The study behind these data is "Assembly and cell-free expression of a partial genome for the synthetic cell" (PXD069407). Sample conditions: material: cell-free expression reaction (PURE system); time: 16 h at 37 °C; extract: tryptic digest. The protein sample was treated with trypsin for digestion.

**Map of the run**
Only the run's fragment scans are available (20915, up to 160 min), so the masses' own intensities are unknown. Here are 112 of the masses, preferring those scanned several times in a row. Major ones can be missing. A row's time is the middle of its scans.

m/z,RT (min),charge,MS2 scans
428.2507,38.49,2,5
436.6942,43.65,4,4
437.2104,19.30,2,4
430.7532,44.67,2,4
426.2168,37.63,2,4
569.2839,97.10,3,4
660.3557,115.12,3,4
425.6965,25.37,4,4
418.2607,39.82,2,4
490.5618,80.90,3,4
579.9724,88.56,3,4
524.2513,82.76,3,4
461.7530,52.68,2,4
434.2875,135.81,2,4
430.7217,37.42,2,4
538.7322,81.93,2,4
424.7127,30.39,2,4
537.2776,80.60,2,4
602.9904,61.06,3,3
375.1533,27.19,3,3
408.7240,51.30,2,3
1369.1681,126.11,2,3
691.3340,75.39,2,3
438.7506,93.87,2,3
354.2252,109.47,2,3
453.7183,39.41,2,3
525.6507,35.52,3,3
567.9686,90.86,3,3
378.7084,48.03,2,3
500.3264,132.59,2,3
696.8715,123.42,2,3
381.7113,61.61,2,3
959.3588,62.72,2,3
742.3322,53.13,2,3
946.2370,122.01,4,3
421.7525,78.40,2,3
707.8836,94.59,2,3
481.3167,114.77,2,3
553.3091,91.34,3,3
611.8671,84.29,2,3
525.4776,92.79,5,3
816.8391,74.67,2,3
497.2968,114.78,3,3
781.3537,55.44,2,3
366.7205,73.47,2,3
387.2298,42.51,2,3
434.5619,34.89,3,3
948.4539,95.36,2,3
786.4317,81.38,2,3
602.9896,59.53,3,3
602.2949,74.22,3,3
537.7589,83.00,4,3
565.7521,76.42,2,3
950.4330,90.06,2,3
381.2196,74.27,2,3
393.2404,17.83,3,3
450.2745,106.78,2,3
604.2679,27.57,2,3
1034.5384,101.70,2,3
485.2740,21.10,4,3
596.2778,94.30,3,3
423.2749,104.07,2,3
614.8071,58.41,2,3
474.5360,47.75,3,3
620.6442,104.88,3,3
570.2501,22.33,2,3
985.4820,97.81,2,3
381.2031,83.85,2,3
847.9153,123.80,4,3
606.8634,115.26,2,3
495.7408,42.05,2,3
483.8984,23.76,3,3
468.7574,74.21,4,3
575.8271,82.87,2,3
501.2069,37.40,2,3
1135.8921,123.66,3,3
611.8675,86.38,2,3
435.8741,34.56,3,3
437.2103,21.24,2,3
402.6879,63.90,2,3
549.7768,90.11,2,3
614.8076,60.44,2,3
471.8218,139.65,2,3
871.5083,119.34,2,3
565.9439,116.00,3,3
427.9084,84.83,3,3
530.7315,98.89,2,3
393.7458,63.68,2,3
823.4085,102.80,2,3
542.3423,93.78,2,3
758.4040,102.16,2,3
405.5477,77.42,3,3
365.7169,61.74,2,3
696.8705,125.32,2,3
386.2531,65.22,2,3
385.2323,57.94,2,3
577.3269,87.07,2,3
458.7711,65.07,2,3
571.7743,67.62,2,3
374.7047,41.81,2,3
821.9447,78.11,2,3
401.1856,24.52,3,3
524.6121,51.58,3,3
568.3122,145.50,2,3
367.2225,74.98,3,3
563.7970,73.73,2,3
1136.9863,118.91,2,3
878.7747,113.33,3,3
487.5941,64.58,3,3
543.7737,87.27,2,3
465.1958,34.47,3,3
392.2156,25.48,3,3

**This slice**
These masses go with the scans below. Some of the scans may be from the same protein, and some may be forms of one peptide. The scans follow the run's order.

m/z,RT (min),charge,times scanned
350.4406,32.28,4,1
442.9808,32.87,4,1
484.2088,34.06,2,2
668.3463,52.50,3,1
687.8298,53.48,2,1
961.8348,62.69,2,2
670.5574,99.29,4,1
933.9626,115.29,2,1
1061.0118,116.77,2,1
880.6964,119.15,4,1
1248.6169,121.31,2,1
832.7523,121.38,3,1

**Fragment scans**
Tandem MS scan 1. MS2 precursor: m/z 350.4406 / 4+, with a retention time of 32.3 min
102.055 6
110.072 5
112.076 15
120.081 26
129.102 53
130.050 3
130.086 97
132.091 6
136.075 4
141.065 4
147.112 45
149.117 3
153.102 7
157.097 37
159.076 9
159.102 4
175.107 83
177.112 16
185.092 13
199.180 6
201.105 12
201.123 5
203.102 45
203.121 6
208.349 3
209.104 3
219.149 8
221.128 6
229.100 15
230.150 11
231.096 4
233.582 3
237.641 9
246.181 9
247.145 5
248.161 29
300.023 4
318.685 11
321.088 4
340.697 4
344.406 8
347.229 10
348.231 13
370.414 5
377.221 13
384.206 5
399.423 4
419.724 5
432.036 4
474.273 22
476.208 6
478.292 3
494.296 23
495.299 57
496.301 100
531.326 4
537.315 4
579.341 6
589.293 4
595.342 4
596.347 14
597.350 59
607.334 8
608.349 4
Fragment ions:
| m/z | ion |
|---|---|
| 147.112 | y1 |
| 246.181 | y2 |
| 377.221 | y3 |
| 474.273 | y4 |
| 237.641 | y4 2+ |
| 230.150 | b2 |
| 537.315 | b5 |
| 384.206 | b7 2+ |
| 419.724 | b8 2+ |
| 129.102 | y1-H2O |
| 130.086 | y1-NH3 |
| 102.055 | immonium E |
| 110.072 | immonium H |
Match: TKHAVTEASPMVK, probability 0.99

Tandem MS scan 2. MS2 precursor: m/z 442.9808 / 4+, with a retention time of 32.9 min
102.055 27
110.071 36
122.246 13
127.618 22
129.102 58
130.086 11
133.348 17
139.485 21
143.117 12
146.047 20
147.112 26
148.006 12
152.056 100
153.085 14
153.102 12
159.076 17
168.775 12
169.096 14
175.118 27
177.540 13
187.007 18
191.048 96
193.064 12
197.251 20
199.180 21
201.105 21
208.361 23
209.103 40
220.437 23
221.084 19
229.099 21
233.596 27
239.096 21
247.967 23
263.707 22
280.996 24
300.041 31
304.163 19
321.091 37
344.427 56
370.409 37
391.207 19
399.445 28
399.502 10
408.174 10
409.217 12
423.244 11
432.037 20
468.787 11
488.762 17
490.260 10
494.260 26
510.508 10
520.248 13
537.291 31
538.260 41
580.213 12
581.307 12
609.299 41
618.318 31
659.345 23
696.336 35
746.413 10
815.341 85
Fragment ions:
| m/z | ion |
|---|---|
| 175.118 | y1 |
| 304.163 | y2 |
| 618.318 | y5 |
| 746.413 | y6 |
| 423.244 | y7 2+ |
| 488.762 | y8 2+ |
| 537.291 | y9 2+ |
| 209.103 | b2 |
| 409.217 | b4 |
| 538.260 | b5 |
| 609.299 | b6 |
| 696.336 | b7 |
| 391.207 | b4-H2O |
| 520.248 | b5-H2O |
| 102.055 | immonium E |
| 110.071 | immonium H |
Match: HAVTEASPMVKAKDER, probability 0.99

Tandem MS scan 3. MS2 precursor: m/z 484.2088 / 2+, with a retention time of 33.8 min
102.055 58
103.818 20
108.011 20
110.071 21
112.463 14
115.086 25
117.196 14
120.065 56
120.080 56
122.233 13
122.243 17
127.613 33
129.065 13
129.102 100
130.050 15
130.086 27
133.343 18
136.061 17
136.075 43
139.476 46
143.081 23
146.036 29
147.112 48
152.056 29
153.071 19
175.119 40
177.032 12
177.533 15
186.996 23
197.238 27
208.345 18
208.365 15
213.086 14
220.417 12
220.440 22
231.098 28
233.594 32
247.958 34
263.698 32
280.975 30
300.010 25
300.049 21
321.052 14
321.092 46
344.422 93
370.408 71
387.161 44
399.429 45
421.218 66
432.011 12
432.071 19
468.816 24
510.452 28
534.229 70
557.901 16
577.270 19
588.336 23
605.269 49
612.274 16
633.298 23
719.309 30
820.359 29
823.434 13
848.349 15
Fragment ions:
| m/z | ion |
|---|---|
| 120.065 | y1 |
| 387.161 | b3 |
| 534.229 | b4 |
| 605.269 | b5 |
| 719.309 | b6 |
| 848.349 | b7 |
| 102.055 | y1-H2O |
| 231.098 | y2-H2O |
| 577.270 | a5 |
| 820.359 | a7 |
| 120.080 | immonium F |
Match: RDDFANET, probability 0.98

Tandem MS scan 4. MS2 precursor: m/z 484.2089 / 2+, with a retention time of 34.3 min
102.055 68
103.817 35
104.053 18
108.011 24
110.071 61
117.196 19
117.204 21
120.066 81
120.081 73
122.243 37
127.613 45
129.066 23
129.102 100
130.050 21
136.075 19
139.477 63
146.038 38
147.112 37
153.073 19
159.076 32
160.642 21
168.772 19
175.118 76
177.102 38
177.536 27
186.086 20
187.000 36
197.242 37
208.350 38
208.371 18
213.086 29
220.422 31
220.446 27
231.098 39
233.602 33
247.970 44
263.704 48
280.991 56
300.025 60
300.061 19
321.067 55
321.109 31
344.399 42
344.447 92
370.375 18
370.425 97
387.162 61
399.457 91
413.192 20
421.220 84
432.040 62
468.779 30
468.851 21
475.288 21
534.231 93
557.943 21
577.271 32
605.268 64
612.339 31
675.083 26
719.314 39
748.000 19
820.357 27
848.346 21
The same precursor as scan 3. Shared peaks include that scan's b3, b4, b5, b6, b7 and y1.
Fragment ions:
| m/z | ion |
|---|---|
| 120.066 | y1 |
| 387.162 | b3 |
| 534.231 | b4 |
| 605.268 | b5 |
| 719.314 | b6 |
| 848.346 | b7 |
| 102.055 | y1-H2O |
| 231.098 | y2-H2O |
| 577.271 | a5 |
| 820.357 | a7 |
| 120.081 | immonium F |
Match: RDDFANET, probability 0.98

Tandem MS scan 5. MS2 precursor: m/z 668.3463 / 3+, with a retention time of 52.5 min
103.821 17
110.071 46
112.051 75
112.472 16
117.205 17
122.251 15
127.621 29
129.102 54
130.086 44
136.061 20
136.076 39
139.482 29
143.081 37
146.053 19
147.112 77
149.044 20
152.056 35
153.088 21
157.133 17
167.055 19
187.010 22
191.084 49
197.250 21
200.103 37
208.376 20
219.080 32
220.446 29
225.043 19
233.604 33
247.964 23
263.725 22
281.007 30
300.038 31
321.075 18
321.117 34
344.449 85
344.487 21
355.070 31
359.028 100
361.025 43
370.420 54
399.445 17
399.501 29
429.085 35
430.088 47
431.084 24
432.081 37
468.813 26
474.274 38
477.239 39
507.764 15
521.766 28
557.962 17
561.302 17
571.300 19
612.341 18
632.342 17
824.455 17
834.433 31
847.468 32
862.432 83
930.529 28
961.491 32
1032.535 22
Relative to scan 1, this peptide measures about 604.28 Da heavier. Recurring here: scan 1's y1 and y4. Moved by the same mass: that scan's b2 to 834.433 (b7 here).
Fragment ions:
| m/z | ion |
|---|---|
| 147.112 | y1 |
| 474.274 | y4 |
| 561.302 | y5 |
| 632.342 | y6 |
| 862.432 | y8 |
| 961.491 | y9 |
| 1032.535 | y10 |
| 219.080 | b2 |
| 834.433 | b7 |
| 521.766 | b9 2+ |
| 571.300 | b10 2+ |
| 129.102 | y1-H2O |
| 130.086 | y1-NH3 |
| 507.764 | y10-H2O 2+ |
| 477.239 | b8-H2O 2+ |
| 191.084 | a2 |
| 110.071 | immonium H |
Match: SMVMRTKHAVTEASPMVK, probability 0.99

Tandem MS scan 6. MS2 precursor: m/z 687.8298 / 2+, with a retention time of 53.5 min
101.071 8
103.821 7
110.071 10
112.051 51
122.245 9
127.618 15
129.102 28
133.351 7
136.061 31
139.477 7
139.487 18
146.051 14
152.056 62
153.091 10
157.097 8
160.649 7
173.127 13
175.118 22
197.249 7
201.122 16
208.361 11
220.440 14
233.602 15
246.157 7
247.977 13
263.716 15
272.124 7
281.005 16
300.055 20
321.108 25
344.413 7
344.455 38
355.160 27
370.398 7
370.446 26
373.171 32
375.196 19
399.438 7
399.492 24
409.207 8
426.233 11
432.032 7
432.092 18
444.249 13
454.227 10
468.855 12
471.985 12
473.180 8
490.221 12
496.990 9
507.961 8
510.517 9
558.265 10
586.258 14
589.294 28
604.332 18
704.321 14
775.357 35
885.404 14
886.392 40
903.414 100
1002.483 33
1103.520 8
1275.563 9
Fragment ions:
| m/z | ion |
|---|---|
| 175.118 | y1 |
| 246.157 | y2 |
| 375.196 | y3 |
| 490.221 | y4 |
| 589.294 | y5 |
| 704.321 | y6 |
| 775.357 | y7 |
| 903.414 | y8 |
| 1002.483 | y9 |
| 1103.520 | y10 |
| 1275.563 | y12 |
| 157.097 | b2 |
| 272.124 | b3 |
| 373.171 | b4 |
| 885.404 | y8-H2O |
| 886.392 | y8-NH3 |
| 355.160 | b4-H2O |
| 454.227 | b5-H2O |
| 129.102 | a2 |
| 101.071 | immonium Q |
Match: VGDTVQADVDEAR, probability 0.75

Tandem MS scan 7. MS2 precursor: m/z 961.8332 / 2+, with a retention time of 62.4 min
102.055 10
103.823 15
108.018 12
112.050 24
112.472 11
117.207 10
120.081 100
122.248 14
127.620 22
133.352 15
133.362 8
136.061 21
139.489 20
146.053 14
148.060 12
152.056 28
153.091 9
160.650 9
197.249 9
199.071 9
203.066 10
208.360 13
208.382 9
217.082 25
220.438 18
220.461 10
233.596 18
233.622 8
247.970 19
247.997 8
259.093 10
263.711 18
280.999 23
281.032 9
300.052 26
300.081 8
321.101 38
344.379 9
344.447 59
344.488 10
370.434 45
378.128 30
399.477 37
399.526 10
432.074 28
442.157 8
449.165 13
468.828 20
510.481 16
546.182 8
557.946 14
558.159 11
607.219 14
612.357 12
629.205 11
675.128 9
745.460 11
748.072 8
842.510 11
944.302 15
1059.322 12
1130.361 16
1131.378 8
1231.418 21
Fragment ions:
| m/z | ion |
|---|---|
| 148.060 | y1 |
| 558.159 | y5 |
| 629.205 | y6 |
| 944.302 | y9 |
| 1059.322 | y10 |
| 1130.361 | y11 |
| 1231.418 | y12 |
| 378.128 | b3 |
| 449.165 | b4 |
| 259.093 | y2-H2O |
| 546.182 | b5-NH3 |
| 203.066 | a2 |
| 102.055 | immonium E |
| 120.081 | immonium F |
Match: DDFANETADDAEAGDSEE with a sodium ion in place of a proton (+21.982 Da); the site is not settled, probability 0.90

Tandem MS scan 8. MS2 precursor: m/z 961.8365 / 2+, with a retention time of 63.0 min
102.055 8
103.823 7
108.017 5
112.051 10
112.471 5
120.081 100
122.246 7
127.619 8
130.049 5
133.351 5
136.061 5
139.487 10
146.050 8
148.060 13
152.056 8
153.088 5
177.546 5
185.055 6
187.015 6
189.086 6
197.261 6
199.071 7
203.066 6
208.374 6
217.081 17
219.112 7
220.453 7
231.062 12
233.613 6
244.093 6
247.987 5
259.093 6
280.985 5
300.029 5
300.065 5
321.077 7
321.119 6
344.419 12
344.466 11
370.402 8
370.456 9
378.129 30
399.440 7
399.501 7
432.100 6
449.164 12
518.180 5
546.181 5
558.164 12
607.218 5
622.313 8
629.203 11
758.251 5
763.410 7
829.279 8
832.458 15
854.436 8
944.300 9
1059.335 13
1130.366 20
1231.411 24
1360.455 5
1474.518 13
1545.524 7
Same precursor as scan 7. A modification may sit on another residue here, which would move the fragments between the two sites. Recurring here: scan 7's b3, b4, y1, y9, y10, y11 and y12.
Fragment ions:
| m/z | ion |
|---|---|
| 148.060 | y1 |
| 607.218 | y6 |
| 758.251 | y7 |
| 829.279 | y8 |
| 944.300 | y9 |
| 1059.335 | y10 |
| 1130.366 | y11 |
| 1231.411 | y12 |
| 1360.455 | y13 |
| 1474.518 | y14 |
| 1545.524 | y15 |
| 231.062 | b2 |
| 378.129 | b3 |
| 449.164 | b4 |
| 130.049 | y1-H2O |
| 259.093 | y2-H2O |
| 518.180 | y5-H2O |
| 546.181 | b5-NH3 |
| 203.066 | a2 |
| 189.086 | SE-CO internal |
| 199.071 | SE-H2O internal |
| 217.081 | SE internal |
| 219.112 | FA internal |
| 244.093 | NE internal |
| 102.055 | immonium E |
| 120.081 | immonium F |
Match: DDFANETADDAEAGDSEE, carrying a sodium ion in place of a proton (+21.982 Da) at an undetermined site, probability 0.90

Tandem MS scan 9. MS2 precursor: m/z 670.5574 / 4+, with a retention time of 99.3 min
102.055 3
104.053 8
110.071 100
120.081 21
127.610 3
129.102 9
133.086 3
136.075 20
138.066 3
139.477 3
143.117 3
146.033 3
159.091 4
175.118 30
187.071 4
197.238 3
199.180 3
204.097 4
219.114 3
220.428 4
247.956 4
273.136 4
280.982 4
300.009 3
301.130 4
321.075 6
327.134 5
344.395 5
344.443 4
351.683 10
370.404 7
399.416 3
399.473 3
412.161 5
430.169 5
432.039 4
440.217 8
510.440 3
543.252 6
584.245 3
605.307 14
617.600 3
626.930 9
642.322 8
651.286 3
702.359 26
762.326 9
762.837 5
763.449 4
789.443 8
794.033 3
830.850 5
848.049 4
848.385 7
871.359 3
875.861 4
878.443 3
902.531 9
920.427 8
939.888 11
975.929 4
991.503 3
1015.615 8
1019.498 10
Fragment ions:
| m/z | ion |
|---|---|
| 175.118 | y1 |
| 605.307 | y5 |
| 702.359 | y6 |
| 351.683 | y6 2+ |
| 762.326 | y13 2+ |
| 830.850 | y14 2+ |
| 848.049 | y21 3+ |
| 301.130 | b2 |
| 430.169 | b3 |
| 543.252 | b4 |
| 642.322 | b5 |
| 920.427 | b7 |
| 1019.498 | b8 |
| 875.861 | b14 2+ |
| 584.245 | b14 3+ |
| 939.888 | b15 2+ |
| 626.930 | b15 3+ |
| 412.161 | b3-H2O |
| 273.136 | a2 |
| 991.503 | a8 |
| 102.055 | immonium E |
| 104.053 | immonium M |
| 110.071 | immonium H |
| 120.081 | immonium F |
| 136.075 | immonium Y |
| 848.385 | y21 3+ iso1 |
Match: HYEIVFMVHPDQSEQVPGMIER with a potassium ion in place of a proton (+37.956 Da) (unlocalised), probability 0.90

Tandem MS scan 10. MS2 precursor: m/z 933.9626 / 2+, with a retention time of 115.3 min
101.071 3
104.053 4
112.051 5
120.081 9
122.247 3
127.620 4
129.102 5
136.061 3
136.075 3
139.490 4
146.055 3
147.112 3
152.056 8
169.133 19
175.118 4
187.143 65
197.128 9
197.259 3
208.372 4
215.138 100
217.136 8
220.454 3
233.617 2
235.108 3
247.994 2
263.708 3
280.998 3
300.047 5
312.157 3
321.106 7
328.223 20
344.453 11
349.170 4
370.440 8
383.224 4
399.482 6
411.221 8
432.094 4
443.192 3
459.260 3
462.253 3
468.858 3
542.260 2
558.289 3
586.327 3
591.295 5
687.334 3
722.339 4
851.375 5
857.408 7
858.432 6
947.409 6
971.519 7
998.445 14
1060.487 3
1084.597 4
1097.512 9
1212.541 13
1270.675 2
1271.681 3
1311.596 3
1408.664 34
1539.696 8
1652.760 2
Fragment ions:
| m/z | ion |
|---|---|
| 147.112 | y1 |
| 349.170 | y3 |
| 462.253 | y4 |
| 591.295 | y5 |
| 722.339 | y6 |
| 851.375 | y7 |
| 998.445 | y8 |
| 1097.512 | y9 |
| 1212.541 | y10 |
| 1311.596 | y11 |
| 1408.664 | y12 |
| 1539.696 | y13 |
| 215.138 | b2 |
| 328.223 | b3 |
| 459.260 | b4 |
| 129.102 | y1-H2O |
| 197.128 | b2-H2O |
| 187.143 | a2 |
| 411.221 | PVDV internal |
| 443.192 | MPVD internal |
| 558.289 | PVDVF internal |
| 687.334 | PVDVFE internal |
| 104.053 | immonium M |
| 120.081 | immonium F |
Match: TIIMPVDVFEMELSDK, probability 0.99

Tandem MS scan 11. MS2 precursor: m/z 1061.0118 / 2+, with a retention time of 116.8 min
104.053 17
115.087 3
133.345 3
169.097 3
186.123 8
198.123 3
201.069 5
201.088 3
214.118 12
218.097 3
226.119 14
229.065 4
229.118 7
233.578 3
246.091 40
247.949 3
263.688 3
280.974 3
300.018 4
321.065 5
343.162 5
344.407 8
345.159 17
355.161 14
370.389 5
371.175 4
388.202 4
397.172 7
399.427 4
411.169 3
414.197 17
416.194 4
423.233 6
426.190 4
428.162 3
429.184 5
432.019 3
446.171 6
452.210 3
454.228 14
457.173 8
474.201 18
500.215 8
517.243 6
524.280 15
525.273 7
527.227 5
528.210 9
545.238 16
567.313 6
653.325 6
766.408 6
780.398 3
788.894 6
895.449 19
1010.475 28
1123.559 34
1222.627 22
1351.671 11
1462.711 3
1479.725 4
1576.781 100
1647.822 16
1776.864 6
Fragment ions:
| m/z | ion |
|---|---|
| 423.233 | y3 |
| 524.280 | y4 |
| 653.325 | y5 |
| 766.408 | y6 |
| 895.449 | y7 |
| 1010.475 | y8 |
| 1123.559 | y9 |
| 1222.627 | y10 |
| 1351.671 | y11 |
| 1479.725 | y12 |
| 1576.781 | y13 |
| 788.894 | y13 2+ |
| 1647.822 | y14 |
| 1776.864 | y15 |
| 246.091 | b2 |
| 345.159 | b3 |
| 474.201 | b4 |
| 545.238 | b5 |
| 1462.711 | y12-NH3 |
| 229.065 | b2-NH3 |
| 457.173 | b4-NH3 |
| 527.227 | b5-H2O |
| 528.210 | b5-NH3 |
| 218.097 | a2 |
| 517.243 | a5 |
| 169.097 | AP internal |
| 186.123 | NV-CO internal |
| 198.123 | PQ-CO internal |
| 201.088 | EA internal |
| 214.118 | NV internal |
| 226.119 | PQ internal |
| 229.118 | VE internal |
| 343.162 | NVE internal |
| 355.161 | PQE internal |
| 414.197 | NVEA internal |
| 454.228 | PQEV internal |
| 567.313 | PQEVI internal |
| 104.053 | immonium M |
Match: MNVEAPQEVIDELETTFR, probability 0.99

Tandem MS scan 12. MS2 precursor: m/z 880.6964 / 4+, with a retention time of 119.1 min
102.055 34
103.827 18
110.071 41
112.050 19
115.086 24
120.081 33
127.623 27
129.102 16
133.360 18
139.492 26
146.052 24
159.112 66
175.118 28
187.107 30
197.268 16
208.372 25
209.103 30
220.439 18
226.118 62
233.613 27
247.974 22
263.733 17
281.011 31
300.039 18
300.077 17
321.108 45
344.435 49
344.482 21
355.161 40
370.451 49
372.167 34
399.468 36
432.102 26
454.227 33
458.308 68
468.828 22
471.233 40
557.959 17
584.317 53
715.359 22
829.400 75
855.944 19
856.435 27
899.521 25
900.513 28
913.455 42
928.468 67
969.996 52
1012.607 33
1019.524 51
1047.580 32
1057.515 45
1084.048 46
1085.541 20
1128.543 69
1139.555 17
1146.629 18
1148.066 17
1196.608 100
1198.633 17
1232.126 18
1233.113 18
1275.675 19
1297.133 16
Fragment ions:
| m/z | ion |
|---|---|
| 175.118 | y1 |
| 458.308 | y4 |
| 855.944 | y14 2+ |
| 913.455 | y15 2+ |
| 969.996 | y16 2+ |
| 1019.524 | y17 2+ |
| 1084.048 | y18 2+ |
| 1196.608 | y20 2+ |
| 1232.126 | y21 2+ |
| 209.103 | b2 |
| 372.167 | b3 |
| 471.233 | b4 |
| 584.317 | b5 |
| 715.359 | b6 |
| 829.400 | b7 |
| 928.468 | b8 |
| 1057.515 | b9 |
| 1128.543 | b10 |
| 1139.555 | y19-NH3 2+ |
| 226.118 | PQ internal |
| 355.161 | PQE internal |
| 454.227 | PQEV internal |
| 102.055 | immonium E |
| 110.071 | immonium H |
| 120.081 | immonium F |
Match: AHYVLMNVEAPQEVIDELETTFRFNDAVIR, probability 0.99

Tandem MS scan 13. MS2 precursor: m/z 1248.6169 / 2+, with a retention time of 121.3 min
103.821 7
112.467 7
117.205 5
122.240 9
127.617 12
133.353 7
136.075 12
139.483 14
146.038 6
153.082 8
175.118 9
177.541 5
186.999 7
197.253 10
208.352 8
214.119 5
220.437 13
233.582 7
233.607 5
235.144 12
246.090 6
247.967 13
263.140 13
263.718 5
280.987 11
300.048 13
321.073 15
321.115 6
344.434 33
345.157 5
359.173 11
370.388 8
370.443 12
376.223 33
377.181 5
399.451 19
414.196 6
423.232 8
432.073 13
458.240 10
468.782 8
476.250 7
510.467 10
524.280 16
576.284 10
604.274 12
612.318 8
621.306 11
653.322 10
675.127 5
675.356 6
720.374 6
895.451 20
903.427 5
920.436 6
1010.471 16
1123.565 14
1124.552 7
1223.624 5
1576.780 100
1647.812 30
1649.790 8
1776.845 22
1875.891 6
Against scan 11, the neutral mass is about 375.21 Da heavier. Shared peaks include scan 11's y4, y5, y7, y8, y9, y13, y14 and y15. Shifted by that mass: scan 11's b2 to 621.306 (b5 here), b3 to 720.374 (b6 here).
Fragment ions:
| m/z | ion |
|---|---|
| 175.118 | y1 |
| 423.232 | y3 |
| 524.280 | y4 |
| 653.322 | y5 |
| 895.451 | y7 |
| 1010.471 | y8 |
| 1123.565 | y9 |
| 1576.780 | y13 |
| 1647.812 | y14 |
| 1776.845 | y15 |
| 263.140 | b2 |
| 376.223 | b3 |
| 621.306 | b5 |
| 720.374 | b6 |
| 604.274 | b5-NH3 |
| 903.427 | b8-NH3 |
| 235.144 | a2 |
| 214.119 | NV internal |
| 246.090 | MN internal |
| 345.157 | MNV internal |
| 359.173 | LMN internal |
| 414.196 | NVEA internal |
| 458.240 | VLMN internal |
| 136.075 | immonium Y |
Match: YVLMNVEAPQEVIDELETTFR, probability 0.99

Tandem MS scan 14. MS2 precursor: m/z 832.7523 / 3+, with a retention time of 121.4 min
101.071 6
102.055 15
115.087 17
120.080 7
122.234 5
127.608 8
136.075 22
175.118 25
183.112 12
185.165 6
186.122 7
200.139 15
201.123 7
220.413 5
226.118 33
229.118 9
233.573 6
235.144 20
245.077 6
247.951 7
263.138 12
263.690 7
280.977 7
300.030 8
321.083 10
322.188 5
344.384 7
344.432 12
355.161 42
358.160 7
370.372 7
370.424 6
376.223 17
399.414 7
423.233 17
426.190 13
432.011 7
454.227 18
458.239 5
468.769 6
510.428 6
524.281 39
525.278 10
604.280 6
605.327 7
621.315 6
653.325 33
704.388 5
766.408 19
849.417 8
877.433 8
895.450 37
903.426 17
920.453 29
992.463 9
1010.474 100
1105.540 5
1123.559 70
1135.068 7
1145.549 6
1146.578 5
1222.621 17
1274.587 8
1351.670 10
The same neutral mass as scan 13, at another charge and at about the same time. Shared peaks include that scan's b3, y1, y3, y4, y5, y7, y8 and y9.
Fragment ions:
| m/z | ion |
|---|---|
| 175.118 | y1 |
| 322.188 | y2 |
| 423.233 | y3 |
| 524.281 | y4 |
| 653.325 | y5 |
| 766.408 | y6 |
| 895.450 | y7 |
| 1010.474 | y8 |
| 1123.559 | y9 |
| 1222.621 | y10 |
| 1351.670 | y11 |
| 263.138 | b2 |
| 376.223 | b3 |
| 849.417 | b7 |
| 920.453 | b8 |
| 1145.549 | b10 |
| 877.433 | y7-H2O |
| 992.463 | y8-H2O |
| 1105.540 | y9-H2O |
| 604.280 | b5-NH3 |
| 903.426 | b8-NH3 |
| 235.144 | a2 |
| 201.123 | VE-CO internal |
| 226.118 | PQ internal |
| 229.118 | VE internal |
| 245.077 | DE internal |
| 355.161 | PQE internal |
| 358.160 | IDE internal |
| 454.227 | PQEV internal |
| 458.239 | VLMN internal |
| 101.071 | immonium Q |
| 102.055 | immonium E |
| 120.080 | immonium F |
| 136.075 | immonium Y |
Match: YVLMNVEAPQEVIDELETTFR, probability 0.99

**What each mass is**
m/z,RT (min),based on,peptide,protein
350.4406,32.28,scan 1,TKHAVTEASPMVK,rpsF
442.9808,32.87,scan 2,HAVTEASPMVKAKDER,rpsF
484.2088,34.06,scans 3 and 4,RDDFANET,rpsF (or a close relative)
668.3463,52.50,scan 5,SMVMRTKHAVTEASPMVK,rpsF
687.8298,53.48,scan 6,VGDTVQADVDEAR (uncertain),-
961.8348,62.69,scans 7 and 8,"DDFANETADDAEAGDSEE and a sodium ion in place of a proton (+21.982 Da), position not fixed by the fragments",rpsF
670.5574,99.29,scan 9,"HYEIVFMVHPDQSEQVPGMIER plus a potassium ion in place of a proton (+37.956 Da), site not determined",rpsF
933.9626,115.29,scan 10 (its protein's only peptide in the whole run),TIIMPVDVFEMELSDK,uspG (rests on one peptide)
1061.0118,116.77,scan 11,MNVEAPQEVIDELETTFR,rpsF
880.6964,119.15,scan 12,AHYVLMNVEAPQEVIDELETTFRFNDAVIR,rpsF
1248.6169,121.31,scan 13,YVLMNVEAPQEVIDELETTFR,rpsF
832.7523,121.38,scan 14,YVLMNVEAPQEVIDELETTFR,rpsF

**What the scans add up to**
- Scans 1, 2, 3, 4, 5, 7, 8, 9, 11, 12, 13 and 14: 9 peptides of Small ribosomal subunit protein bS6 (rpsF, P0A4D1, Escherichia coli). These scans cover residues 3-24, 57-109 and 113-131 of its 131 residues. 1 of the peptides could also come from a close relative.